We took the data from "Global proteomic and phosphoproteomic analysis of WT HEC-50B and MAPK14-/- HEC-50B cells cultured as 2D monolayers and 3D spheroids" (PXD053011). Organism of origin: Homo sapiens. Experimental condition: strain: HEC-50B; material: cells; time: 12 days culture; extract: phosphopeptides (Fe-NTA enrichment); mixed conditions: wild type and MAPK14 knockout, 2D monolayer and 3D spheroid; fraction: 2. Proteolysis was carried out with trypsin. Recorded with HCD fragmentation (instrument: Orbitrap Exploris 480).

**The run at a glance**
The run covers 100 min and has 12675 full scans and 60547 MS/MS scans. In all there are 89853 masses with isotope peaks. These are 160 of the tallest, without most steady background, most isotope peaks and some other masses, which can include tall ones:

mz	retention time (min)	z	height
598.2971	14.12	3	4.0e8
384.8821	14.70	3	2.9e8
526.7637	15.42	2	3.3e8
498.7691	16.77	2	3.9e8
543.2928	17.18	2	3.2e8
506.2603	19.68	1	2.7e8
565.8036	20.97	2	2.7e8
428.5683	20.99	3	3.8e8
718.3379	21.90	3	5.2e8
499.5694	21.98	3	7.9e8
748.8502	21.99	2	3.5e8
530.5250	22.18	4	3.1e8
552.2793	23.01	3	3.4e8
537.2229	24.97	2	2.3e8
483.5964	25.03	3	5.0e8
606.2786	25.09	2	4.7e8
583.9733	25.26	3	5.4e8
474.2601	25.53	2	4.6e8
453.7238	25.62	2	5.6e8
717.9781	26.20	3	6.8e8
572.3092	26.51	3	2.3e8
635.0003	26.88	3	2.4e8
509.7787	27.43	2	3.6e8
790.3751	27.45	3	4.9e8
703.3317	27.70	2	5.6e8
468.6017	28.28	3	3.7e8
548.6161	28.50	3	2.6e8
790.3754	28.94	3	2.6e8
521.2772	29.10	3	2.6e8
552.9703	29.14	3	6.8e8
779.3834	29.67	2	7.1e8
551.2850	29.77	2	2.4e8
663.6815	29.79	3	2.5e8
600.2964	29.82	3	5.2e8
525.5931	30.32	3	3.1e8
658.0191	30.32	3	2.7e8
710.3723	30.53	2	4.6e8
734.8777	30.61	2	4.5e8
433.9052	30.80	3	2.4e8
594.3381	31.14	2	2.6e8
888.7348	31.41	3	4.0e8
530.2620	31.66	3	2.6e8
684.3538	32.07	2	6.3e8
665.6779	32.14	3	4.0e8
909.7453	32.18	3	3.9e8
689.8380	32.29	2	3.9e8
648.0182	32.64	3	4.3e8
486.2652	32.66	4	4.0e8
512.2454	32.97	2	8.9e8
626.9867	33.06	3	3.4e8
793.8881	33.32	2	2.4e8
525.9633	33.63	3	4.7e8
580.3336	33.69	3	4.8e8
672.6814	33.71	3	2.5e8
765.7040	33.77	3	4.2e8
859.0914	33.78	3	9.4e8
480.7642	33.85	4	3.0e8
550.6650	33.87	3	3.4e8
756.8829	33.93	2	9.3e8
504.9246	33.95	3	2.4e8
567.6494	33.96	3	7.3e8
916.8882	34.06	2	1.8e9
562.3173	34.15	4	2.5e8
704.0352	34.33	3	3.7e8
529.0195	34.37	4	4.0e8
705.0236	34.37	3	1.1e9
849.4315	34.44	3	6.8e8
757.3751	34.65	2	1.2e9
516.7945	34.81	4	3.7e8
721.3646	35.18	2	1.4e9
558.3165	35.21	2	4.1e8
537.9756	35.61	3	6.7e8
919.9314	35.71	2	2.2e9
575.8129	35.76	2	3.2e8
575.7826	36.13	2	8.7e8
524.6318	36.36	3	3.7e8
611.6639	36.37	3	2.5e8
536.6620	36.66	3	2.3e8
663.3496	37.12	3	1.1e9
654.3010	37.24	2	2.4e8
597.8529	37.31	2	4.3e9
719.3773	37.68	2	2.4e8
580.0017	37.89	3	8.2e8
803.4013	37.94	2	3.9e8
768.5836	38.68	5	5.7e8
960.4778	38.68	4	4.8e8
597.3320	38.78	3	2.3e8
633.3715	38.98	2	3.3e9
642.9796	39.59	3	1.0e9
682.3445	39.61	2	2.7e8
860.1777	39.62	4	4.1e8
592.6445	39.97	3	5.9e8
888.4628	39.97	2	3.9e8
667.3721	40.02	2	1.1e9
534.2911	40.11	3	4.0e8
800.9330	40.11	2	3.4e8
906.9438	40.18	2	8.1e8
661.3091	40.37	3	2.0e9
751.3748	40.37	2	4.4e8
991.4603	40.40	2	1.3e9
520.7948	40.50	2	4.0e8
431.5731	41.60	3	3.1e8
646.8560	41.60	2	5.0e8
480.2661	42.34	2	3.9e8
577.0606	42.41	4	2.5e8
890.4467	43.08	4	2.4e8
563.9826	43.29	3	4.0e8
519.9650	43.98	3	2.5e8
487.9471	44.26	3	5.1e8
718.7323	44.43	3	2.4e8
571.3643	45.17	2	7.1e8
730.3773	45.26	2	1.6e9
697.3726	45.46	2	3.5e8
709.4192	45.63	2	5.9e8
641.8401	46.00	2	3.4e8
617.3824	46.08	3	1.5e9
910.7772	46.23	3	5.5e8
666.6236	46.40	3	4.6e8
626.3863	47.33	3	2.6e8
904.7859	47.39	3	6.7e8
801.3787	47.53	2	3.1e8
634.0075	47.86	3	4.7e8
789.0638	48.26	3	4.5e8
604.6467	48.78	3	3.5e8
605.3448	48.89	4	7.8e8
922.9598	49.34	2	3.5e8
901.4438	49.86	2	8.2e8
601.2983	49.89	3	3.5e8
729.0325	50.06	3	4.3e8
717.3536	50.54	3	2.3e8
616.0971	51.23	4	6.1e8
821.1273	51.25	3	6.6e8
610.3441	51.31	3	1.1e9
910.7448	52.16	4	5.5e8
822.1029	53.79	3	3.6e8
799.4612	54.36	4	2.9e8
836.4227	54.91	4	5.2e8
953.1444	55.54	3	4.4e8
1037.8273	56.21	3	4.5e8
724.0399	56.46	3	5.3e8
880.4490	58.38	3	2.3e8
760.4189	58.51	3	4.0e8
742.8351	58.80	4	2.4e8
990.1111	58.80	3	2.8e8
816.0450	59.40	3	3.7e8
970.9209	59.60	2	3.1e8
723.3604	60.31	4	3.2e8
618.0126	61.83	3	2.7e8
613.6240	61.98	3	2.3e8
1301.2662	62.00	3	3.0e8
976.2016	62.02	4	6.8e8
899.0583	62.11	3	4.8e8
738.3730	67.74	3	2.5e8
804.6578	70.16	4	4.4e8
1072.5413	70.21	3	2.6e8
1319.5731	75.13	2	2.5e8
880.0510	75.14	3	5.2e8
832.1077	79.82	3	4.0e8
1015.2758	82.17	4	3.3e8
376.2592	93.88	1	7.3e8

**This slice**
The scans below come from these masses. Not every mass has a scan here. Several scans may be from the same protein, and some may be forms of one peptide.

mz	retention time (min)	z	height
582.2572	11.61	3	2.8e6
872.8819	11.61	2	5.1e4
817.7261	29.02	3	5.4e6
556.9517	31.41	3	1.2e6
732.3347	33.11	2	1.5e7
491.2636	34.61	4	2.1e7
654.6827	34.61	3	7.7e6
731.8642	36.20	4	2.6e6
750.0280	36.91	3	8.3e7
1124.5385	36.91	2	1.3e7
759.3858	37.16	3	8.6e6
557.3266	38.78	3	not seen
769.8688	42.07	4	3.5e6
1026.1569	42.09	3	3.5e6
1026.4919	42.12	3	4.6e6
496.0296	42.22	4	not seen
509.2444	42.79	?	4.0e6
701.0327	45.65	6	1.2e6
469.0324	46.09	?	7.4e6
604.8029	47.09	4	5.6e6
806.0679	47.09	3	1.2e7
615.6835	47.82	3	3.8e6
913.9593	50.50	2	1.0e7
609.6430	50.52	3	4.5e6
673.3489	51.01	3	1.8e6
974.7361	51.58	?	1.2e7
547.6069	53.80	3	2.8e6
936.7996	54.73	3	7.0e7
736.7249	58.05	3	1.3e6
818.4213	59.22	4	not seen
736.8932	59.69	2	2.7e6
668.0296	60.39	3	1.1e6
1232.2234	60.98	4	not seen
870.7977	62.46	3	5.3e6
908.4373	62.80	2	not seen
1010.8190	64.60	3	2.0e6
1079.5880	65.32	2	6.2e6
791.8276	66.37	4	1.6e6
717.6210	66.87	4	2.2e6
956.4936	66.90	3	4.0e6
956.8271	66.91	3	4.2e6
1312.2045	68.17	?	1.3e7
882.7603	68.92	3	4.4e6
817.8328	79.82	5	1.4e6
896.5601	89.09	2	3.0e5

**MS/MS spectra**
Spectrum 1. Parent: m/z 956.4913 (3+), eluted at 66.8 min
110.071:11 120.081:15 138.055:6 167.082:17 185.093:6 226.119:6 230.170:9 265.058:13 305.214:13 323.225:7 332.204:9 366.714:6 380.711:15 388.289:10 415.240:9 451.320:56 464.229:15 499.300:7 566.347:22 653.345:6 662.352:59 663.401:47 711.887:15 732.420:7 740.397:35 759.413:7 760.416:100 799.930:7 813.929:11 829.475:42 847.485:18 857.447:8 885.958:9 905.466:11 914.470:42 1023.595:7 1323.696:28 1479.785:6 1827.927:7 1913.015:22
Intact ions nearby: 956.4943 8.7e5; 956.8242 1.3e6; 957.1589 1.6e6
Marked peaks:
451.320,y1
566.347,y2
663.401,y3
332.204,y3 2+
464.229,y5 2+
1023.595,b6
1323.696,b10
662.352,b10 2+
711.887,b11 2+
1479.785,b12
740.397,b12 2+
813.929,b13 2+
857.447,b14 2+
885.958,b15 2+
1827.927,b16
914.470,b16 2+
732.420,y4-H3PO4
366.714,y4-H3PO4 2+
829.475,y5-H3PO4
415.240,y5-H3PO4 2+
653.345,b10-H2O 2+
905.466,b16-H2O 2+
265.058,int(PS[Phospho])
120.081,imm. F
305.214,tag ion
Best hit: [TMTpro]-RQSSIFGGADVGFSGGIPS[Phospho]PDK[TMTpro] (0.99)
From: UV radiation resistance-associated gene protein (UVRAG, Q9P2Y5)

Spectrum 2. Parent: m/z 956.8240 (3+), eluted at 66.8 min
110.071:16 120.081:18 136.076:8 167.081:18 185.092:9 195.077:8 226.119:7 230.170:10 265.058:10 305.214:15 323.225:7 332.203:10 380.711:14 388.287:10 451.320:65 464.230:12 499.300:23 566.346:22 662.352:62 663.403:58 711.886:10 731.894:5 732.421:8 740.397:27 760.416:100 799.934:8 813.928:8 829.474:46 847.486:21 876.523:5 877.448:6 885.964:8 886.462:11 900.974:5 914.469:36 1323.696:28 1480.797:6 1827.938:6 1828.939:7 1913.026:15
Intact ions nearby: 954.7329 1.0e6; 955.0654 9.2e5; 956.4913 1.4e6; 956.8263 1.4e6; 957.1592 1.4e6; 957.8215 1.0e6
Marked peaks:
451.320,y1
566.346,y2
663.403,y3
332.203,y3 2+
464.230,y5 2+
876.523,b5
1323.696,b10
662.352,b10 2+
711.886,b11 2+
740.397,b12 2+
813.928,b13 2+
885.964,b15 2+
1827.938,b16
914.469,b16 2+
732.421,y4-H3PO4
829.474,y5-H3PO4
877.448,b15-NH3 2+
265.058,int(PS[Phospho])
120.081,imm. F
305.214,tag ion
886.462,b15 2+ isotope
1828.939,b16 isotope
Best hit: [TMTpro]-RQSSIFGGADVGFSGGIPS[Phospho]PDK[TMTpro] with an M+1 precursor (0.99)
From: UV radiation resistance-associated gene protein (UVRAG, Q9P2Y5)

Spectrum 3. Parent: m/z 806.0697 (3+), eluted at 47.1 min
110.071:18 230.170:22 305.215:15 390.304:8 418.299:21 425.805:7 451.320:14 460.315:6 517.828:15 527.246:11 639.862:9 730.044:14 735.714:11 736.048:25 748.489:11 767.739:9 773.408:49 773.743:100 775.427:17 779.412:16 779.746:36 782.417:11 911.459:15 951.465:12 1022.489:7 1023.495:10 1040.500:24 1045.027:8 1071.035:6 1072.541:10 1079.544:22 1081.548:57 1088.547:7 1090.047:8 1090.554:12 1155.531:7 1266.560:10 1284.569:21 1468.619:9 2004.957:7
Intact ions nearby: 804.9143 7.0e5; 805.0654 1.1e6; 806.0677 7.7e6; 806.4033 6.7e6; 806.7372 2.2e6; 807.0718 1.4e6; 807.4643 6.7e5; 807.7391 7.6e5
Marked peaks:
527.246,y4
782.417,y6
911.459,y7
1040.500,y8
1155.531,y9
1284.569,y10
418.299,b1
425.805,b2 2+
1022.489,y8-H2O
1266.560,y10-H2O
1468.619,y12-H3PO4
460.315,b3-H3PO4 2+
517.828,b4-H3PO4 2+
639.862,b6-H3PO4 2+
390.304,a1
773.408,precursor-H3PO4 3+
110.071,imm. H
305.215,tag ion
773.743,precursor-H3PO4 3+ isotope
Best hit: [TMTpro]-LK[TMTpro]S[Phospho]DEDEERVHEEL (0.99)
From: Peptidyl-prolyl cis-trans isomerase FKBP10 (FKBP10, Q96AY3)

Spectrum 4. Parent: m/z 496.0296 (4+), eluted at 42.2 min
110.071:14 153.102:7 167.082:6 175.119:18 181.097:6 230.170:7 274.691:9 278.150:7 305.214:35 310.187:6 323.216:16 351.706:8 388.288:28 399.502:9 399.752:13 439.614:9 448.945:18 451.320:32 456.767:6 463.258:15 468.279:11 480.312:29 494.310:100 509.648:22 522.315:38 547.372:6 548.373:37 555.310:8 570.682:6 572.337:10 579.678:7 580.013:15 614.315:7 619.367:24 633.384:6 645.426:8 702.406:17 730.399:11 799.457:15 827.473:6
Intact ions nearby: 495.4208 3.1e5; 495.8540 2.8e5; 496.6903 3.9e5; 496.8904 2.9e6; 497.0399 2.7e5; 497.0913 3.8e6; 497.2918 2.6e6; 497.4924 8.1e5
Marked peaks:
175.119,y1
522.315,y4
619.367,y5
310.187,y5 2+
468.279,b1
555.310,b2
494.310,b3 2+
730.399,b7 2+
702.406,y6-H3PO4
351.706,y6-H3PO4 2+
799.457,y7-H3PO4
110.071,imm. H
305.214,tag ion
Best hit: [TMTpro]-YSK[TMTpro]PPT[Phospho]PPLHR (0.99)
From: Pleckstrin homology domain-containing family H member 2 (PLEKHH2, Q8IVE3)

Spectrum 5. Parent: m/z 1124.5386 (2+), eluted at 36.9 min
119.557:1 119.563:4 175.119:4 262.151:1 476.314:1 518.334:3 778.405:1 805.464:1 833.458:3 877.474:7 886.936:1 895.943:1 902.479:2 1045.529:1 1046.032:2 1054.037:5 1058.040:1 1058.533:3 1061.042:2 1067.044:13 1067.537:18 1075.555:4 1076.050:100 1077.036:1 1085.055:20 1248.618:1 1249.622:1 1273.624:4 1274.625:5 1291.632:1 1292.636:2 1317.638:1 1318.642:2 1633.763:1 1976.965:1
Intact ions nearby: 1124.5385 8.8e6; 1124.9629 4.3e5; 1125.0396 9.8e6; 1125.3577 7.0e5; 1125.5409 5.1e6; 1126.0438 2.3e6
Marked peaks:
175.119,y1
262.151,y2
778.405,y7
877.474,y8
1248.618,y11
518.334,b2
833.458,b4
1317.638,y12-H3PO4
902.479,b5-H3PO4
1273.624,b8-H3PO4
805.464,a4
1075.555,precursor-H3PO4 2+
1249.622,y11 isotope
1274.625,b8-H3PO4 isotope
1318.642,y12-H3PO4 isotope
Best hit: [TMTpro]-GRWES[Phospho]QQDVSQTTVSR (0.90)
From: Kinesin-like protein KIF13B (KIF13B, Q9NQT8)

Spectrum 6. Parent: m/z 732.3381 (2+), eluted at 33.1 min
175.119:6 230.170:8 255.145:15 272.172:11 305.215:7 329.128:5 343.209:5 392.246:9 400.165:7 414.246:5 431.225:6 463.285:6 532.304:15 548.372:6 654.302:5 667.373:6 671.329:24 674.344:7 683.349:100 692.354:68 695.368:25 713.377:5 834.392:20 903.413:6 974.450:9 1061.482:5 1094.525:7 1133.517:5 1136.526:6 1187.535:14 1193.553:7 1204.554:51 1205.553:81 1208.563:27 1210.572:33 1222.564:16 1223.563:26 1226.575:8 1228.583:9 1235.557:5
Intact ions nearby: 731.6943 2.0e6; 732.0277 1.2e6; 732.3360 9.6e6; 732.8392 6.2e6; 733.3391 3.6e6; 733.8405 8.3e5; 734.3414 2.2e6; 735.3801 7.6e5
Marked peaks:
175.119,y1
272.172,y2
343.209,y3
414.246,y4
671.329,y6
834.392,y7
392.246,b1
463.285,b2
255.145,y2-NH3
654.302,y6-NH3
903.413,y8-H3PO4
974.450,y9-H3PO4
532.304,b3-H3PO4
695.368,b4-H3PO4
1094.525,b8-H3PO4
683.349,precursor-H3PO4 2+
329.128,int(PC[Carbamidomethyl]A)
400.165,int(PC[Carbamidomethyl]AA)
305.215,tag ion
Best hit: [TMTpro]-SAS[Phospho]YPC[Carbamidomethyl]AAPR (0.99)
From: Autophagy-related protein 9A (ATG9A, Q7Z3C6)

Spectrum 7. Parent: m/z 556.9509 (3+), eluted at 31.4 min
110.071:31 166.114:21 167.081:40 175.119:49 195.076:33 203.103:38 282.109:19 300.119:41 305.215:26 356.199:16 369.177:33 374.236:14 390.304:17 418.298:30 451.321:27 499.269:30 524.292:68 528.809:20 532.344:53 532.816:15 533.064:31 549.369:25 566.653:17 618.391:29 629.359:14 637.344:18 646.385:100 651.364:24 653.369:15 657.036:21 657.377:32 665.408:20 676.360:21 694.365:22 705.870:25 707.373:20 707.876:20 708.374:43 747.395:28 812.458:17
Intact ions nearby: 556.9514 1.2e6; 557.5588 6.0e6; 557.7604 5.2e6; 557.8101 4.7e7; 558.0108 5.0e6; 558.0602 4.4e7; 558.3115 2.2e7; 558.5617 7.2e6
Marked peaks:
175.119,y1
166.114,y2 2+
356.199,y6 2+
637.344,y5-NH3
694.365,y6-NH3
676.360,b5-H3PO4
747.395,b6-H3PO4
524.292,precursor-H3PO4 3+
305.215,tag ion
Best hit: [TMTpro]-T[Phospho]GSSGALGPPERR (0.40) / [TMTpro]-TGSS[Phospho]GALGPPERR (0.30) / [TMTpro]-TGS[Phospho]SGALGPPERR (0.20)
The doubt is over which residue is modified.
From: Protein phosphatase 1 regulatory subunit 12C (PPP1R12C, Q9BZL4)

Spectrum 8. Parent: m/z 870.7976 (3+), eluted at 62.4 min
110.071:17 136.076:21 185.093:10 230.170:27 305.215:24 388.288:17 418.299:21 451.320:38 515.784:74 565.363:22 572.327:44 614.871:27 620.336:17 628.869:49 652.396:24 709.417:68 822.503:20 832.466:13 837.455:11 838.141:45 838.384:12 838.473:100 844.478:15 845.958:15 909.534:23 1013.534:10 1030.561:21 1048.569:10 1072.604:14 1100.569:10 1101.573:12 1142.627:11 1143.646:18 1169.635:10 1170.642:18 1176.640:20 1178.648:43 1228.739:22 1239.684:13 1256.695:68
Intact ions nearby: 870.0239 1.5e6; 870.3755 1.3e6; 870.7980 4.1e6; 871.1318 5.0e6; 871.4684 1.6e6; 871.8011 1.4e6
Marked peaks:
451.320,y1
565.363,y2
652.396,y3
709.417,y4
822.503,y5
909.534,y6
1072.604,y7
418.299,b1
620.336,y9-NH3 2+
1030.561,b7-H3PO4
515.784,b7-H3PO4 2+
1143.646,b8-H3PO4
572.327,b8-H3PO4 2+
628.869,b9-H3PO4 2+
845.958,b13-H3PO4 2+
838.141,precursor-H3PO4 3+
185.093,int(PS)
136.076,imm. Y
305.215,tag ion
838.473,precursor-H3PO4 3+ isotope
Best hit: [TMTpro]-LS[Phospho]GSRQDLIPSYSLGSNK[TMTpro] (0.65) / [TMTpro]-LSGS[Phospho]RQDLIPSYSLGSNK[TMTpro] (0.35)
The doubt is over which residue is modified.
From: Kinesin-like protein KIF13B (KIF13B, Q9NQT8)

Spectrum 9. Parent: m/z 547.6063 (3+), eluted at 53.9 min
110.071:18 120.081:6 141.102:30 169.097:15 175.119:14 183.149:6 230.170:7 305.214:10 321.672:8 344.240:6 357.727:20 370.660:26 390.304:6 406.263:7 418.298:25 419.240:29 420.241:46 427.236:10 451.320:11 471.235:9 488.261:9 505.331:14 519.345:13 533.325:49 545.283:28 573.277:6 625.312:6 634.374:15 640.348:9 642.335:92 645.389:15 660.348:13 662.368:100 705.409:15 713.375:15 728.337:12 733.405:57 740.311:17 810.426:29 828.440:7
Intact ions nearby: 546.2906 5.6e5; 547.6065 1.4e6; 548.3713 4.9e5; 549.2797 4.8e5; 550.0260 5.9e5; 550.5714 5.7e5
Marked peaks:
175.119,y1
419.240,y3
740.311,y6
370.660,y6 2+
420.241,b1
533.325,b2
662.368,b3
733.405,b4
488.261,y4-H3PO4
545.283,y5-H3PO4
642.335,y6-H3PO4
321.672,y6-H3PO4 2+
713.375,y7-H3PO4
810.426,y8-H3PO4
505.331,a2
634.374,a3
705.409,a4
141.102,int(AP-CO)
169.097,int(AP)
120.081,imm. F
305.214,tag ion
Best hit: [TMTpro]-DLEAPAPGS[Phospho]PFR (0.99)
From: Kinesin-like protein KIF13B (KIF13B, Q9NQT8)

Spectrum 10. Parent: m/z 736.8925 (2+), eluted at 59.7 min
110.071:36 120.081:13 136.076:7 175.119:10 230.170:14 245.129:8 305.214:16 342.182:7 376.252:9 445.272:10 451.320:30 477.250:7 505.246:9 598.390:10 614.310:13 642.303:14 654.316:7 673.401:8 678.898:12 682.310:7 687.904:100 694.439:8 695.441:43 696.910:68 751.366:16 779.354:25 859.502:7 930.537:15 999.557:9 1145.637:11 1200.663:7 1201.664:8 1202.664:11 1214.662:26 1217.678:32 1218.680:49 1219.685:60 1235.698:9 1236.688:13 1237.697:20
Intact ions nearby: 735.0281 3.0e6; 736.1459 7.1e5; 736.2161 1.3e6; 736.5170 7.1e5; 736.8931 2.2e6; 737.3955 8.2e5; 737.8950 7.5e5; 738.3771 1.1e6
Marked peaks:
175.119,y1
673.401,y7
859.502,y9
930.537,y10
376.252,b1
999.557,y11-H3PO4
445.272,b2-H3PO4
687.904,precursor-H3PO4 2+
305.214,tag ion
Best hit: [TMTpro]-AS[Phospho]ASVSALIGGR (0.85)
From: Isoform Crk-I of Adapter molecule crk (CRK, P46108-2)

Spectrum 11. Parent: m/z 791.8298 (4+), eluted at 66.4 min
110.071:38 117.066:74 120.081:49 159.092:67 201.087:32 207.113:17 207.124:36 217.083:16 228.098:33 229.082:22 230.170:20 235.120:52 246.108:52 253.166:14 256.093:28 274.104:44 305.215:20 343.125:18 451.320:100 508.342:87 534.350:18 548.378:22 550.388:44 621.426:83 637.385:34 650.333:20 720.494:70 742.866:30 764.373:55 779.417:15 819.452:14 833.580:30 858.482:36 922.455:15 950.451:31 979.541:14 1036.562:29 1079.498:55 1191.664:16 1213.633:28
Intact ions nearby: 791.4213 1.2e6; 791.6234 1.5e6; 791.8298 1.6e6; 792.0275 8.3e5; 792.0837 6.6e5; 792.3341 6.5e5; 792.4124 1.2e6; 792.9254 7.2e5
Marked peaks:
451.320,y1
508.342,y2
637.385,y3
650.333,b3
764.373,b5
950.451,b6
1079.498,b7
922.455,a6
120.081,imm. F
159.092,imm. W
305.215,tag ion
Best hit: [TMTpro]-TEDGGWEWSDDEFDEES[Phospho]EEGK[TMTpro] (0.55) / [TMTpro]-TEDGGWEWS[Phospho]DDEFDEESEEGK[TMTpro] (0.35)
The doubt is over which residue is modified.
From: Serine/threonine-protein kinase OSR1 (OXSR1, O95747)

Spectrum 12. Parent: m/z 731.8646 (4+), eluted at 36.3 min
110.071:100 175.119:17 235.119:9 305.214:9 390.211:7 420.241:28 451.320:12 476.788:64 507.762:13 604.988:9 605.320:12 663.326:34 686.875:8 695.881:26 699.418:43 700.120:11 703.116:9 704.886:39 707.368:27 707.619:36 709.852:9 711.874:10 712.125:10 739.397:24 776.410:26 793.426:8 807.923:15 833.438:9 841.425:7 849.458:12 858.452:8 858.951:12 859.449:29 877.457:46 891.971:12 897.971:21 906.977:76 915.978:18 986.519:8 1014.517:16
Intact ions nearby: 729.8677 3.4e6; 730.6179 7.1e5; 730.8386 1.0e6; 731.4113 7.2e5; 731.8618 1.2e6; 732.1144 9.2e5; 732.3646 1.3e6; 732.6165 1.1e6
Marked peaks:
175.119,y1
390.211,y3
699.418,y6
476.788,y8 2+
704.886,y13 2+
915.978,y17 2+
420.241,b1
663.326,b4
776.410,b5
695.881,y13-H2O 2+
739.397,y14-H2O 2+
807.923,y15-H2O 2+
858.452,y16-H2O 2+
858.951,y16-NH3 2+
906.977,y17-H2O 2+
859.449,b6-H3PO4
709.852,b11-H3PO4 2+
707.368,precursor-H3PO4 4+
235.119,int(HP)
110.071,imm. H
305.214,tag ion
707.619,precursor-H3PO4 4+ isotope
Best hit: [TMTpro]-N[Deamidated]GGELT[Phospho]HPTHSPGQSSPRPVISQR (0.70)
From: Ubiquitin carboxyl-terminal hydrolase 42 (USP42, Q9H9J4), if the peptide is right

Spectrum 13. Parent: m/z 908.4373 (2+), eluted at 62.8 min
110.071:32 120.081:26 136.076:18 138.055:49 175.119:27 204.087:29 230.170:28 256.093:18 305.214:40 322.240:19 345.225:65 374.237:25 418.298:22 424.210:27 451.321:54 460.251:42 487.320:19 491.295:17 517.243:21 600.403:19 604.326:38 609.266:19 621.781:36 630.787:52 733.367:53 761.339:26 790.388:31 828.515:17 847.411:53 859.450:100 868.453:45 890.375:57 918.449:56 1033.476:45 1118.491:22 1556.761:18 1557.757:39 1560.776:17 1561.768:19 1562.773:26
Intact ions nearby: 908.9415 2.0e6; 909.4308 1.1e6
Marked peaks:
175.119,y1
345.225,y3
460.251,y4
761.339,y7
890.375,y8
1118.491,y10
487.320,b2-H3PO4
600.403,b3-H3PO4
828.515,b5-H3PO4
859.450,precursor-H3PO4 2+
305.214,tag ion
Best hit: [TMTpro]-S[Phospho]LIIDEGEDDLGR (0.99)
From: Copper chaperone for superoxide dismutase (CCS, O14618)

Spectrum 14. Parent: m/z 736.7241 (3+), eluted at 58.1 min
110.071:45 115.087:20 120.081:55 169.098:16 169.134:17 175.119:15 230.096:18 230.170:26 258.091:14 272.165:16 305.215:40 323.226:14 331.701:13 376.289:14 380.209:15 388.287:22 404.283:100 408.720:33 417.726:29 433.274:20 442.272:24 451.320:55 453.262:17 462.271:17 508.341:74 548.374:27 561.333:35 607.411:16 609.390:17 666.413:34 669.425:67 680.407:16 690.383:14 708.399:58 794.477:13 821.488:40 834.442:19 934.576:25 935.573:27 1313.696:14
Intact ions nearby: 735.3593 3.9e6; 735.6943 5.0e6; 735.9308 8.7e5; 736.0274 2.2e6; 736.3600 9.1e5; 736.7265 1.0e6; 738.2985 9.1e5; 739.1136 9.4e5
Marked peaks:
451.320,y1
508.341,y2
609.390,y3
666.413,y4
794.477,y6
433.274,b1
561.333,b2
708.399,b3
821.488,b4
934.576,b5
690.383,b3-H2O
680.407,a3
120.081,imm. F
305.215,tag ion
935.573,b5 isotope
Best hit: [TMTpro]-QQFILTS[Phospho]PDGAGTGK[TMTpro] (0.80) / [TMTpro]-QQFILT[Phospho]SPDGAGTGK[TMTpro] (0.15)
The doubt is over which residue is modified.
From: Nuclear receptor subfamily 2 group C member 2 (NR2C2, P49116)

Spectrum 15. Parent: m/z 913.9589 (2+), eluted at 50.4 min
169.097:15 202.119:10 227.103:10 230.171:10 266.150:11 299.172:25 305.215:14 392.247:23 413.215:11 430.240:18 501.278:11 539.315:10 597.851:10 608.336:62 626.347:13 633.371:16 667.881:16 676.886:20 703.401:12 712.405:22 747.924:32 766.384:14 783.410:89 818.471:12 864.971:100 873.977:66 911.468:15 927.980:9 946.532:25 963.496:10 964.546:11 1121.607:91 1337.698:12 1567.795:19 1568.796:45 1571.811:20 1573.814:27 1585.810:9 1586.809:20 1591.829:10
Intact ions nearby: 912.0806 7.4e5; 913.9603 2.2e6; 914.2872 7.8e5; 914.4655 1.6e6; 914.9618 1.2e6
Marked peaks:
430.240,y4
501.278,y5
783.410,y8
911.468,y9
1121.607,y11
392.247,b1
539.315,b2
413.215,y4-NH3
766.384,y8-NH3
1337.698,y13-H3PO4
608.336,b3-H3PO4
818.471,b5-H3PO4
946.532,b6-H3PO4
864.971,precursor-H3PO4 2+
169.097,int(AP)
305.215,tag ion
Best hit: [TMTpro]-SFS[Phospho]PLQPGQAPTGR (0.99)
From: Autophagy-related protein 9A (ATG9A, Q7Z3C6)

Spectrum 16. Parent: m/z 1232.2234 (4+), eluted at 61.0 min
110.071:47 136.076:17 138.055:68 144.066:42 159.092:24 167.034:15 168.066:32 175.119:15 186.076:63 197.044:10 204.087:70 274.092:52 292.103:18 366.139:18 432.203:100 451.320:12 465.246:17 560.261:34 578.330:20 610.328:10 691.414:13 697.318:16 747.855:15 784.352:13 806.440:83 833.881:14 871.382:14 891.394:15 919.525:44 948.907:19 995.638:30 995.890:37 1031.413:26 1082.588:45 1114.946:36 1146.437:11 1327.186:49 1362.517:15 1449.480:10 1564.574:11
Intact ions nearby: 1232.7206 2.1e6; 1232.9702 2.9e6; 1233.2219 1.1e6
Marked peaks: -
Best hit: none found

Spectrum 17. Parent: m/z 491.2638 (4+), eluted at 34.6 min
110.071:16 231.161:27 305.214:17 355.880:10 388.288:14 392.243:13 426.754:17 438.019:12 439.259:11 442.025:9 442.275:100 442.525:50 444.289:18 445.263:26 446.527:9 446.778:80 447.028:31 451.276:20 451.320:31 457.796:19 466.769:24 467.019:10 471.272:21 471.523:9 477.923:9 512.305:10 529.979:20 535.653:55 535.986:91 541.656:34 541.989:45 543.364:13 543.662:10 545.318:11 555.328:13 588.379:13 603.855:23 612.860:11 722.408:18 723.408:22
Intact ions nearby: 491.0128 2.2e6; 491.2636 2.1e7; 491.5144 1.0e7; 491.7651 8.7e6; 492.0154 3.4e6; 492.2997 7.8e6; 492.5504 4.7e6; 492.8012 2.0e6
Marked peaks:
451.320,y1
588.379,y2
457.796,y5 2+
231.161,b1 2+
543.364,b2-NH3
392.243,b5-H3PO4 2+
466.769,precursor-H3PO4 4+
110.071,imm. H
305.214,tag ion
467.019,precursor-H3PO4 4+ isotope
Best hit: [TMTpro]-RVPGS[Phospho]S[Phospho]GRLHK[TMTpro] (0.99)
From: Serine/threonine-protein kinase OSR1 (OXSR1, O95747)

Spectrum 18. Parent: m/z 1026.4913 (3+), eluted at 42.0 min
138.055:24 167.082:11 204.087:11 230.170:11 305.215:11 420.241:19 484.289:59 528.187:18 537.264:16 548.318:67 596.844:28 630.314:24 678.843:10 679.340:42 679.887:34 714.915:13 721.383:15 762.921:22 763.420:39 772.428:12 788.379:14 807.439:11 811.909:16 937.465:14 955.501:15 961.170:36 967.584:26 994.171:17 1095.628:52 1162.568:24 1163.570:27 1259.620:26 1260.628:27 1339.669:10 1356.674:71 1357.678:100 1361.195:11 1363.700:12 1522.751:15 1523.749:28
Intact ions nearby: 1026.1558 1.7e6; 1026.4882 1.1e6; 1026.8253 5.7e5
Marked peaks:
537.264,y5
721.383,y7
937.465,y9
1162.568,y11
1259.620,y12
630.314,y12 2+
1356.674,y13
678.843,y13 2+
420.241,b1
484.289,b3 2+
1095.628,b4
548.318,b4 2+
596.844,b5 2+
1522.751,y15-H3PO4
679.887,b7-H3PO4 2+
811.909,b9-H3PO4 2+
305.215,tag ion
679.340,y13 2+ isotope
1163.570,y11 isotope
1260.628,y12 isotope
1357.678,y13 isotope
1523.749,y15-H3PO4 isotope
Best hit: [TMTpro]-DK[TMTpro]DQPPS[Phospho]PS[Phospho]PPPQSEALSSTSR with an M+1 precursor (0.99)
From: Vacuolar fusion protein MON1 homolog B (MON1B, Q7L1V2)

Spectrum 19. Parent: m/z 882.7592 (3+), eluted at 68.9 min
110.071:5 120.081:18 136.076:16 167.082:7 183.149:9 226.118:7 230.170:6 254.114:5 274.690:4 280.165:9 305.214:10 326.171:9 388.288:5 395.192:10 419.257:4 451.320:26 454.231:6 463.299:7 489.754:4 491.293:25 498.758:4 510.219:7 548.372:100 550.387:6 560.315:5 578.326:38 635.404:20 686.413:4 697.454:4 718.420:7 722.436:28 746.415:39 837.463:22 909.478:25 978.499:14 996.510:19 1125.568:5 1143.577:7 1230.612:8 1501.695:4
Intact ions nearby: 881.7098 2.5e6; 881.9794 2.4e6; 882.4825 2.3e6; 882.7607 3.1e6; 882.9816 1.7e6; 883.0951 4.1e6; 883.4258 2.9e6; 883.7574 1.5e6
Marked peaks:
451.320,y1
548.372,y2
274.690,y2 2+
635.404,y3
722.436,y4
837.463,y5
491.293,b1
578.326,b2
746.415,b4
909.478,b5
996.510,b6
1143.577,b7
1230.612,b8
560.315,b2-H2O
978.499,b6-H2O
1125.568,b7-H2O
1501.695,b11-H3PO4
463.299,a1
718.420,a4
326.171,int(PLD)
120.081,imm. F
136.076,imm. Y
305.214,tag ion
Best hit: [TMTpro]-WSPAYSFSSDS[Phospho]PLDSSPK[TMTpro] (0.80) / [TMTpro]-WSPAYSFSS[Phospho]DSPLDSSPK[TMTpro] (0.15)
The doubt is over which residue is modified.
From: Diacylglycerol lipase-beta (DAGLB, Q8NCG7)

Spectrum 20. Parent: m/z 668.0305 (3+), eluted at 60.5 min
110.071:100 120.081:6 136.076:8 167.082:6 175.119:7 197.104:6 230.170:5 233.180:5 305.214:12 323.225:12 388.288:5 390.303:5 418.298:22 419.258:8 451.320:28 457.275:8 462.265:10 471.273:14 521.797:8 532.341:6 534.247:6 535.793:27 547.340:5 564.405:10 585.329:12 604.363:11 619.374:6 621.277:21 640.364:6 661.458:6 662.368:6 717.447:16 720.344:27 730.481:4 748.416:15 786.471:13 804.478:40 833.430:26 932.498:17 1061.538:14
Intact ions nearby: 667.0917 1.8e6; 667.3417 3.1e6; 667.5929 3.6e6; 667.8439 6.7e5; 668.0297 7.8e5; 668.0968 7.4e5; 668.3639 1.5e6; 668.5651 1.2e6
Marked peaks:
175.119,y1
534.247,y5
621.277,y6
720.344,y7
833.430,y8
932.498,y9
1061.538,y10
418.298,b1
547.340,b2
604.363,b3
717.447,b4
804.478,b5
471.273,b6 2+
535.793,b7 2+
585.329,b8 2+
786.471,b5-H2O
462.265,b6-H2O 2+
390.303,a1
110.071,imm. H
305.214,tag ion
Best hit: [TMTpro]-IEGLSHEVIVSAAC[Carbamidomethyl]GR (0.99)
From: Protein RCC2 (RCC2, Q9P258)

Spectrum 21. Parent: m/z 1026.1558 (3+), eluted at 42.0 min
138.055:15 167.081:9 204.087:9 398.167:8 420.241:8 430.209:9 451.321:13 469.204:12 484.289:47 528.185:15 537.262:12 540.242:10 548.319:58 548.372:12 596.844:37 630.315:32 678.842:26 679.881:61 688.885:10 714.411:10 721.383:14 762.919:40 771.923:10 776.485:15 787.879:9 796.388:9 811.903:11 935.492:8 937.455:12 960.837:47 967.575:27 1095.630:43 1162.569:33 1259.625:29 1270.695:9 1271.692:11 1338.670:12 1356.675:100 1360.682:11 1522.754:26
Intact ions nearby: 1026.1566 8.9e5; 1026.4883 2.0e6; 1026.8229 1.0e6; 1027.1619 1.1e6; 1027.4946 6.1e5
Marked peaks:
537.262,y5
721.383,y7
937.455,y9
1162.569,y11
1259.625,y12
630.315,y12 2+
1356.675,y13
678.842,y13 2+
420.241,b1
967.575,b3
484.289,b3 2+
1095.630,b4
548.319,b4 2+
596.844,b5 2+
1338.670,y13-H2O
1522.754,y15-H3PO4
679.881,b7-H3PO4 2+
811.903,b9-H3PO4 2+
Best hit: [TMTpro]-DK[TMTpro]DQPPS[Phospho]PS[Phospho]PPPQSEALSSTSR (0.99)
From: Vacuolar fusion protein MON1 homolog B (MON1B, Q7L1V2)

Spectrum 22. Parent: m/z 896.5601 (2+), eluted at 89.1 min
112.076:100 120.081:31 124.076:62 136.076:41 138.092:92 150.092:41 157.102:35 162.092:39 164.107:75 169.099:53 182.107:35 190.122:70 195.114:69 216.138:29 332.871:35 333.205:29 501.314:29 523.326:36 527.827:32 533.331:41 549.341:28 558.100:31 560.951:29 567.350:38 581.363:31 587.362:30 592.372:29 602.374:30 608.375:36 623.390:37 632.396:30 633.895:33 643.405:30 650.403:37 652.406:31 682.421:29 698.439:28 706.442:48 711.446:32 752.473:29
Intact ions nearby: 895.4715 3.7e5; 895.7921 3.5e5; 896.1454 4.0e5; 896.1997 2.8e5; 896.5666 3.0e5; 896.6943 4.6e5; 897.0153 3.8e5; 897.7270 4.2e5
Marked peaks: -
Best hit: no reliable match

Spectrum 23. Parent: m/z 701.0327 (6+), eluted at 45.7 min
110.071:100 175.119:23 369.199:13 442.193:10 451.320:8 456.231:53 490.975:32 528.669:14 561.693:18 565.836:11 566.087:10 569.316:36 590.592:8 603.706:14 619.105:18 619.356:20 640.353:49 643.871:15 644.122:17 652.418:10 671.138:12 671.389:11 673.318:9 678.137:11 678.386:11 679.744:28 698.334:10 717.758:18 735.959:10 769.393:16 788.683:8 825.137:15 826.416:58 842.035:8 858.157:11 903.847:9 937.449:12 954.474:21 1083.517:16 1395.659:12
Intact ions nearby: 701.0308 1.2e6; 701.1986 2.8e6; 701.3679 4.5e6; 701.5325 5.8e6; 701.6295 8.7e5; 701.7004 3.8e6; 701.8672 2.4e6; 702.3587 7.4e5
Marked peaks:
175.119,y1
369.199,y3
456.231,y4
569.316,y5
640.353,y6
769.393,y7
826.416,y8
954.474,y9
1083.517,y10
1395.659,y13
698.334,y13 2+
735.959,b5 2+
490.975,b5 3+
528.669,b6 3+
842.035,b7 2+
561.693,b7 3+
937.449,y9-NH3
442.193,int(PSQE)
110.071,imm. H
Best hit: [TMTpro]-K[TMTpro]K[TMTpro]GEDLVGS[Phospho]LNGGHANVHPSQEQGEALSGHR (0.90)
From: UV radiation resistance-associated gene protein (UVRAG, Q9P2Y5)

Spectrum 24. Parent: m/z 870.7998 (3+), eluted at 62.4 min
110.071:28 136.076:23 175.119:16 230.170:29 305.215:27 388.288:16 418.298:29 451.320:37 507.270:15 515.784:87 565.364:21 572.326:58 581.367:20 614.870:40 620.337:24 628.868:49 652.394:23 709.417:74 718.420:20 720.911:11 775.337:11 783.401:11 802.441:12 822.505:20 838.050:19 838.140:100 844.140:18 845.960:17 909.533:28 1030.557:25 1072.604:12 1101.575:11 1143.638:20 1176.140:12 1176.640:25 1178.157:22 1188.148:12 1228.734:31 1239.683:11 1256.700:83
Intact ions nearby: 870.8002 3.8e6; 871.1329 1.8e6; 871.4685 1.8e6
Marked peaks:
451.320,y1
565.364,y2
652.394,y3
709.417,y4
822.505,y5
909.533,y6
1072.604,y7
418.298,b1
620.337,y9-NH3 2+
1030.557,b7-H3PO4
515.784,b7-H3PO4 2+
1143.638,b8-H3PO4
572.326,b8-H3PO4 2+
628.868,b9-H3PO4 2+
720.911,b11-H3PO4 2+
802.441,b12-H3PO4 2+
845.960,b13-H3PO4 2+
838.140,precursor-H3PO4 3+
136.076,imm. Y
305.215,tag ion
Best hit: [TMTpro]-LS[Phospho]GSRQDLIPSYSLGSNK[TMTpro] (0.55) / [TMTpro]-LSGS[Phospho]RQDLIPSYSLGSNK[TMTpro] (0.45)
The doubt is over which residue is modified.
From: Kinesin-like protein KIF13B (KIF13B, Q9NQT8)

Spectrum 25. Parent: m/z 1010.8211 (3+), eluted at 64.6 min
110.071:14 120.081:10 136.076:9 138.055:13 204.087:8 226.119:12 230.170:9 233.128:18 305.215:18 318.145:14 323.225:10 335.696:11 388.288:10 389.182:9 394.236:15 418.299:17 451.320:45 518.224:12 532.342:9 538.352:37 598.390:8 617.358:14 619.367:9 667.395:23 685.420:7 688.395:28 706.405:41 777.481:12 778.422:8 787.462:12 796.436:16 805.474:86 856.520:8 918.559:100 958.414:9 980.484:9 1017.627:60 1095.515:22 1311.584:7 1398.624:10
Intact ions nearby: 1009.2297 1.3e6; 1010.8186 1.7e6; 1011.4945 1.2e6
Marked peaks:
451.320,y1
538.352,y2
667.395,y3
796.436,y4
418.299,b1
532.342,b2
619.367,b3
706.405,b4
805.474,b5
918.559,b6
1017.627,b7
778.422,y4-H2O
980.484,y6-H3PO4
1095.515,y7-H3PO4
1311.584,y9-H3PO4
1398.624,y10-H3PO4
958.414,y15-H3PO4 2+
688.395,b4-H2O
787.462,b5-H2O
777.481,a5
318.145,int(PYG)
389.182,int(PYGA)
518.224,int(PYGAE)
136.076,imm. Y
305.215,tag ion
Best hit: [TMTpro]-LNSSVLVPYGAESSEDS[Phospho]DEESK[TMTpro] (0.98)
From: Ubiquitin carboxyl-terminal hydrolase 42 (USP42, Q9H9J4)

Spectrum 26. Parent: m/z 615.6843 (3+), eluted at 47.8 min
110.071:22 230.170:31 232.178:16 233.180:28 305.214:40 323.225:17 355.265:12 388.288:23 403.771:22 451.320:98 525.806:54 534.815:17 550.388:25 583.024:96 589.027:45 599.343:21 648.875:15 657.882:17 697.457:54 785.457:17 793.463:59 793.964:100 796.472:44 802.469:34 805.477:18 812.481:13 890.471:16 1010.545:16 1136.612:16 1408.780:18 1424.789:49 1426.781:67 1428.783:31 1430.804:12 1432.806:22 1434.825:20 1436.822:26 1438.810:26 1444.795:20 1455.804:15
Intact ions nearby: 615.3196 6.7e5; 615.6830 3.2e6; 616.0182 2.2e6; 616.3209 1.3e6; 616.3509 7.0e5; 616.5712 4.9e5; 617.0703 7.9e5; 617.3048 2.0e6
Marked peaks:
451.320,y1
550.388,y2
697.457,y3
812.481,y4
1010.545,y6-H3PO4
403.771,b2-H3PO4 2+
525.806,b4-H3PO4 2+
599.343,b5-H3PO4 2+
648.875,b6-H3PO4 2+
583.024,precursor-H3PO4 3+
305.214,tag ion
Best hit: [TMTpro]-K[TMTpro]S[Phospho]EDFVK[TMTpro] (0.99)
From: Ubiquitin carboxyl-terminal hydrolase 42 (USP42, Q9H9J4)

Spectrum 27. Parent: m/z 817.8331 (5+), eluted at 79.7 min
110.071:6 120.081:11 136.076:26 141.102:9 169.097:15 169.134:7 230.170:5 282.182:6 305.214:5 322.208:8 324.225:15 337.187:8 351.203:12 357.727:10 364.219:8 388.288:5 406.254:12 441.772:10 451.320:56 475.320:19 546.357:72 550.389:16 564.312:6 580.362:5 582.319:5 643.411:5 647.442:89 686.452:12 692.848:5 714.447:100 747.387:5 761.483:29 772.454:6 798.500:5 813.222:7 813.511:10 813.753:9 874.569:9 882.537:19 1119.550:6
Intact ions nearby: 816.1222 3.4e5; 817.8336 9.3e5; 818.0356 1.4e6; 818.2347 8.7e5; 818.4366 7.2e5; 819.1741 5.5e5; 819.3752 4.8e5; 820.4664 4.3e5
Marked peaks:
451.320,y1
550.389,y2
647.442,y3
324.225,y3 2+
761.483,y4
874.569,y5
475.320,b2
546.357,b3
643.411,b4
714.447,b5
882.537,b7
1119.550,b19 2+
686.452,a5
141.102,int(AP-CO)
169.097,int(AP)
282.182,int(IAP)
337.187,int(APAP)
110.071,imm. H
136.076,imm. Y
305.214,tag ion
Best hit: [TMTpro]-GIAPAPALSVS[Phospho]PQNNHSPDPGLSNLAASYLNPVK[TMTpro] (0.30) / [TMTpro]-GIAPAPALSVSPQNNHS[Phospho]PDPGLSNLAASYLNPVK[TMTpro] (0.30) / [TMTpro]-GIAPAPALS[Phospho]VSPQNNHSPDPGLSNLAASYLNPVK[TMTpro] (0.20) / [TMTpro]-GIAPAPALSVSPQNNHSPDPGLSNLAAS[Phospho]YLNPVK[TMTpro] (0.05)
The doubt is over which residue is modified.
From: Kinesin-like protein KIF13B (KIF13B, Q9NQT8)

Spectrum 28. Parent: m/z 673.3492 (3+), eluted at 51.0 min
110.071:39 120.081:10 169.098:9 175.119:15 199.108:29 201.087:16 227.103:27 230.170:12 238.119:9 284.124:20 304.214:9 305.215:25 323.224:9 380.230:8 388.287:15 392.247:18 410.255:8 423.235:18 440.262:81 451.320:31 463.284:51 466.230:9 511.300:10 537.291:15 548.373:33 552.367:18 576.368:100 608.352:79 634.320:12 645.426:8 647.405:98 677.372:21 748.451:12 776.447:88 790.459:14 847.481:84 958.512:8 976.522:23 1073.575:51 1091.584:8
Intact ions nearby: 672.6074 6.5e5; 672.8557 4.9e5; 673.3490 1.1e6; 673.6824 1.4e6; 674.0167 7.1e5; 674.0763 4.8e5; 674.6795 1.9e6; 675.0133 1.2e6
Marked peaks:
175.119,y1
440.262,y4
511.300,y5
608.352,y6
392.247,b1
463.284,b2
576.368,b3
647.405,b4
776.447,b5
847.481,b6
1073.575,b8
423.235,y4-NH3
677.372,y7-H3PO4
790.459,y8-H3PO4
976.522,y10-H3PO4
537.291,y11-H3PO4 2+
548.373,a3
748.451,a5
169.098,int(AP)
199.108,int(PE-CO)
201.087,int(AE)
227.103,int(PE)
284.124,int(PEG)
305.215,tag ion
Best hit: [TMTpro]-SALAEAPEGLS[Phospho]PAPPAR (0.99)
From: Ubiquitin carboxyl-terminal hydrolase 42 (USP42, Q9H9J4)

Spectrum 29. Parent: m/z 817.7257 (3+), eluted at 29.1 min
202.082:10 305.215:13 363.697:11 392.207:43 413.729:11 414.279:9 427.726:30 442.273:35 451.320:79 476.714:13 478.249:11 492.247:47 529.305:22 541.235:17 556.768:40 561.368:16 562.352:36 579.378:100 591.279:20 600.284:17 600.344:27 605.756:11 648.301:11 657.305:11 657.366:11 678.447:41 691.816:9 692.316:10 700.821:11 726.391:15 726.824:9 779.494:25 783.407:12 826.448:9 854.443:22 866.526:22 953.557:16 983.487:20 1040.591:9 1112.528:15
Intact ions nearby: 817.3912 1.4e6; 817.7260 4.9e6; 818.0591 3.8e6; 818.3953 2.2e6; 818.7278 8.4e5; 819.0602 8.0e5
Marked peaks:
451.320,y1
579.378,y2
678.447,y3
779.494,y4
866.526,y5
953.557,y6
1040.591,y7
442.273,b1
529.305,b2
600.344,b3
657.366,b4
476.714,b7 2+
541.235,b8 2+
605.756,b9 2+
561.368,y2-H2O
562.352,y2-NH3
726.391,b5-H3PO4
363.697,b5-H3PO4 2+
783.407,b6-H3PO4
392.207,b6-H3PO4 2+
854.443,b7-H3PO4
427.726,b7-H3PO4 2+
983.487,b8-H3PO4
492.247,b8-H3PO4 2+
1112.528,b9-H3PO4
556.768,b9-H3PO4 2+
600.284,b10-H3PO4 2+
657.305,b11-H3PO4 2+
700.821,b12-H3PO4 2+
414.279,a1
202.082,int(SN)
305.215,tag ion
Best hit: [TMTpro]-HSAGS[Phospho]GAEESNSSSTVQK[TMTpro] (0.99)
From: UPF0688 protein C1orf174 (C1orf174, Q8IYL3)

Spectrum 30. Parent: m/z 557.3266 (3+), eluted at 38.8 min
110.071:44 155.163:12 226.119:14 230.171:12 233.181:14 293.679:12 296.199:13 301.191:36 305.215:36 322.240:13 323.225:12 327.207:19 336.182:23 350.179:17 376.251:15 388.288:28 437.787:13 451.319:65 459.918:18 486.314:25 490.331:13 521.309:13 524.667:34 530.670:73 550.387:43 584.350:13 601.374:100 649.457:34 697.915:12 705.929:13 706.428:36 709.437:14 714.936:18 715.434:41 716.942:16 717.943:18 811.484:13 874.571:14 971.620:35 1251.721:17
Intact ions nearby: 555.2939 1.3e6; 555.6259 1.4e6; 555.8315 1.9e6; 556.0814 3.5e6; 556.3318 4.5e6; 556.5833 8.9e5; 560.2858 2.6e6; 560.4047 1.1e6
Marked peaks:
451.319,y1
550.387,y2
649.457,y3
874.571,y5
437.787,y5 2+
971.620,y6
486.314,y6 2+
376.251,b1
350.179,b3 2+
601.374,b3-H3PO4
301.191,b3-H3PO4 2+
524.667,precursor-H3PO4 3+
226.119,int(PQ)
521.309,int(PPQVV)
305.215,tag ion
Best hit: [TMTpro]-ARS[Phospho]PPQVVK[TMTpro] (0.99)
From: Pleckstrin homology domain-containing family H member 2 (PLEKHH2, Q8IVE3)

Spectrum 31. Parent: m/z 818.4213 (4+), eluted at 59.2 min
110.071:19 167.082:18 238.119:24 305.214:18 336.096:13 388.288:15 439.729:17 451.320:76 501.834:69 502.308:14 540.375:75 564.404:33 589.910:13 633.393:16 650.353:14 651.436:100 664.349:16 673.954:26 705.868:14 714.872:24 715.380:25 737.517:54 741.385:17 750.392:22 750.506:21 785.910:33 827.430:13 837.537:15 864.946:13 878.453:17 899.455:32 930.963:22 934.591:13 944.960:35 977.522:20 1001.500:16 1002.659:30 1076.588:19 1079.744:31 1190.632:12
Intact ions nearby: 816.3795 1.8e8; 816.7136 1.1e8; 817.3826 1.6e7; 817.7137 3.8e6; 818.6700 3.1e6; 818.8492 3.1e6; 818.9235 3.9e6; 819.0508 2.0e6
Marked peaks:
451.320,y1
564.404,y2
651.436,y3
750.506,y4
837.537,y5
934.591,y6
878.453,b4
439.729,b4 2+
977.522,b5
1076.588,b6
1190.632,b8
664.349,b9 2+
714.872,b10 2+
750.392,b11 2+
785.910,b12 2+
864.946,b14 2+
944.960,b15 2+
1001.500,b16 2+
502.308,y7-H3PO4 2+
705.868,b10-H2O 2+
741.385,b11-H2O 2+
827.430,b13-H2O 2+
336.096,int(PAS[Phospho])
110.071,imm. H
305.214,tag ion
715.380,b10 2+ isotope
Best hit: [TMTpro]-HC[Carbamidomethyl]LYVVGGHTAATGC[Carbamidomethyl]LPAS[Phospho]PSVSLK[TMTpro] (0.99)
From: Ectoderm-neural cortex protein 1 (ENC1, O14682)

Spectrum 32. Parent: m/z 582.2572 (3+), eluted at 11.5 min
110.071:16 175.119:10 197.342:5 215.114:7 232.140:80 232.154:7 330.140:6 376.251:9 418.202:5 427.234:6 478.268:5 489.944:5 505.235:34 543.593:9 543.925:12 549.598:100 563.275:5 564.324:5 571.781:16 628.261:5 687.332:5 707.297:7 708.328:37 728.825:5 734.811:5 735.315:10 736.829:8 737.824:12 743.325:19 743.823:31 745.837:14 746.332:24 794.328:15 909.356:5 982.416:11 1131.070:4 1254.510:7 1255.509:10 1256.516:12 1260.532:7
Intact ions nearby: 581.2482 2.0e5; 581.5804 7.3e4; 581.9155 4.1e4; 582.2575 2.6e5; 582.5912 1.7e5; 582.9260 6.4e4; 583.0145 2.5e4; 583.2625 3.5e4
Marked peaks:
175.119,y1
232.140,y2
418.202,y4
505.235,y5
707.297,y7
794.328,y8
909.356,y9
376.251,b1
215.114,y2-NH3
330.140,y3-NH3
427.234,b5-H3PO4 2+
571.781,b8-H3PO4 2+
708.328,b11-H3PO4 2+
736.829,b12-H3PO4 2+
549.598,precursor-H3PO4 3+
110.071,imm. H
Best hit: [TMTpro]-AHS[Phospho]RDSSDSADGR (0.99)
From: Cleavage and polyadenylation specificity factor subunit 7 (CPSF7, Q8N684)

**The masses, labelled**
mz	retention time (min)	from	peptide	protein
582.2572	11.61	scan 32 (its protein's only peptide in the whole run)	[TMTpro]-AHS[Phospho]RDSSDSADGR	CPSF7 (rests on one peptide)
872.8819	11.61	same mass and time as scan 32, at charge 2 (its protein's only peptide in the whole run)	[TMTpro]-AHS[Phospho]RDSSDSADGR	CPSF7 (rests on one peptide)
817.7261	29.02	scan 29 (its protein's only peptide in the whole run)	[TMTpro]-HSAGS[Phospho]GAEESNSSSTVQK[TMTpro]	C1orf174 (rests on one peptide)
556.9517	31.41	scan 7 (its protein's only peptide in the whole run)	[TMTpro]-T[Phospho]GSSGALGPPERR (site uncertain)	PPP1R12C (rests on one peptide)
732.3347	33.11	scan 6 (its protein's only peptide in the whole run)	[TMTpro]-SAS[Phospho]YPC[Carbamidomethyl]AAPR	ATG9A (rests on one peptide)
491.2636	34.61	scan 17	[TMTpro]-RVPGS[Phospho]S[Phospho]GRLHK[TMTpro]	OXSR1
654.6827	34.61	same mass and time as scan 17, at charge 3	[TMTpro]-RVPGS[Phospho]S[Phospho]GRLHK[TMTpro]	OXSR1
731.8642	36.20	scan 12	[TMTpro]-N[Deamidated]GGELT[Phospho]HPTHSPGQSSPRPVISQR (uncertain)	USP42, if the peptide is right
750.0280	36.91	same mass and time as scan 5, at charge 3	[TMTpro]-GRWES[Phospho]QQDVSQTTVSR	KIF13B
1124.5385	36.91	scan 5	[TMTpro]-GRWES[Phospho]QQDVSQTTVSR	KIF13B
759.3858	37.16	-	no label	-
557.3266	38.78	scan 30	[TMTpro]-ARS[Phospho]PPQVVK[TMTpro]	PLEKHH2
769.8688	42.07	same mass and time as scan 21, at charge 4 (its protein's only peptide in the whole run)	[TMTpro]-DK[TMTpro]DQPPS[Phospho]PS[Phospho]PPPQSEALSSTSR	MON1B (rests on one peptide)
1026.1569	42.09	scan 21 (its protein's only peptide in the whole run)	[TMTpro]-DK[TMTpro]DQPPS[Phospho]PS[Phospho]PPPQSEALSSTSR	MON1B (rests on one peptide)
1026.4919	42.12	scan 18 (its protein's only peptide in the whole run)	[TMTpro]-DK[TMTpro]DQPPS[Phospho]PS[Phospho]PPPQSEALSSTSR with an M+1 precursor	MON1B (rests on one peptide)
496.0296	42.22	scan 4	[TMTpro]-YSK[TMTpro]PPT[Phospho]PPLHR	PLEKHH2
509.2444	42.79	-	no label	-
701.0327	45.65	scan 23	[TMTpro]-K[TMTpro]K[TMTpro]GEDLVGS[Phospho]LNGGHANVHPSQEQGEALSGHR	UVRAG
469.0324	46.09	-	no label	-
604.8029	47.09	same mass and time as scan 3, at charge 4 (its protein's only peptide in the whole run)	[TMTpro]-LK[TMTpro]S[Phospho]DEDEERVHEEL	FKBP10 (rests on one peptide)
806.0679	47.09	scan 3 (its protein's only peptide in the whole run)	[TMTpro]-LK[TMTpro]S[Phospho]DEDEERVHEEL	FKBP10 (rests on one peptide)
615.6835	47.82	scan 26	[TMTpro]-K[TMTpro]S[Phospho]EDFVK[TMTpro]	USP42
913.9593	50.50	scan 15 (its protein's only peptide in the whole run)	[TMTpro]-SFS[Phospho]PLQPGQAPTGR	ATG9A (rests on one peptide)
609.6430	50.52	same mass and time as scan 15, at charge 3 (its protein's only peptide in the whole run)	[TMTpro]-SFS[Phospho]PLQPGQAPTGR	ATG9A (rests on one peptide)
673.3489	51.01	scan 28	[TMTpro]-SALAEAPEGLS[Phospho]PAPPAR	USP42
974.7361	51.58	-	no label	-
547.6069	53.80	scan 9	[TMTpro]-DLEAPAPGS[Phospho]PFR	KIF13B
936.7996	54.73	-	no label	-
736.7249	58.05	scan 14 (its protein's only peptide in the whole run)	[TMTpro]-QQFILTS[Phospho]PDGAGTGK[TMTpro] (site uncertain)	NR2C2 (rests on one peptide)
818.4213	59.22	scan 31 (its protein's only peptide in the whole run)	[TMTpro]-HC[Carbamidomethyl]LYVVGGHTAATGC[Carbamidomethyl]LPAS[Phospho]PSVSLK[TMTpro]	ENC1 (rests on one peptide)
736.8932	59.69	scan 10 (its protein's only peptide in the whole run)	[TMTpro]-AS[Phospho]ASVSALIGGR	CRK (rests on one peptide)
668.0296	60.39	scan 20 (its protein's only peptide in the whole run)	[TMTpro]-IEGLSHEVIVSAAC[Carbamidomethyl]GR	RCC2 (rests on one peptide)
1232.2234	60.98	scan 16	no label	-
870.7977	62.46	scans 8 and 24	[TMTpro]-LS[Phospho]GSRQDLIPSYSLGSNK[TMTpro] (site uncertain)	KIF13B
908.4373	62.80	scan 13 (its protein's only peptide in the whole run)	[TMTpro]-S[Phospho]LIIDEGEDDLGR	CCS (rests on one peptide)
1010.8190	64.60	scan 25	[TMTpro]-LNSSVLVPYGAESSEDS[Phospho]DEESK[TMTpro]	USP42
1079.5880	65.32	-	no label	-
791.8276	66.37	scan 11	[TMTpro]-TEDGGWEWSDDEFDEES[Phospho]EEGK[TMTpro] (site uncertain)	OXSR1
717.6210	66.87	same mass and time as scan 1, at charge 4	[TMTpro]-RQSSIFGGADVGFSGGIPS[Phospho]PDK[TMTpro]	UVRAG
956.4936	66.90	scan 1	[TMTpro]-RQSSIFGGADVGFSGGIPS[Phospho]PDK[TMTpro]	UVRAG
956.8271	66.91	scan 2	[TMTpro]-RQSSIFGGADVGFSGGIPS[Phospho]PDK[TMTpro] with an M+1 precursor	UVRAG
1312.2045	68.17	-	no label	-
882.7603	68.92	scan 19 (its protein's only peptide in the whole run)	[TMTpro]-WSPAYSFSSDS[Phospho]PLDSSPK[TMTpro] (site uncertain)	DAGLB (rests on one peptide)
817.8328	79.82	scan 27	[TMTpro]-GIAPAPALSVS[Phospho]PQNNHSPDPGLSNLAASYLNPVK[TMTpro] (site uncertain)	KIF13B
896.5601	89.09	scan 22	no label	-

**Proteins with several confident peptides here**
- Scans 1, 2 and 23: 2 peptides of UV radiation resistance-associated gene protein (UVRAG, Q9P2Y5). These scans cover residues 480-501 and 563-593 of its 699 residues.
- Scans 4 and 30: 2 peptides of Pleckstrin homology domain-containing family H member 2 (PLEKHH2, Q8IVE3). These scans cover residues 200-208 and 536-546 of its 1493 residues.
- Scans 5, 8, 9, 24 and 27: 4 peptides of Kinesin-like protein KIF13B (KIF13B, Q9NQT8). These scans cover residues 1388-1455 and 1636-1647 of its 1826 residues.
- Scans 6 and 15: 2 peptides of Autophagy-related protein 9A (ATG9A, Q7Z3C6). These scans cover residues 654-667 and 759-768 of its 839 residues.
- Scans 11 and 17: 2 peptides of Serine/threonine-protein kinase OSR1 (OXSR1, O95747). These scans cover residues 320-351 of its 527 residues.
- Scans 25, 26 and 28: 3 peptides of Ubiquitin carboxyl-terminal hydrolase 42 (USP42, Q9H9J4). These scans cover residues 599-620, 846-862 and 1246-1252 of its 1324 residues. Scan 12 may belong here too.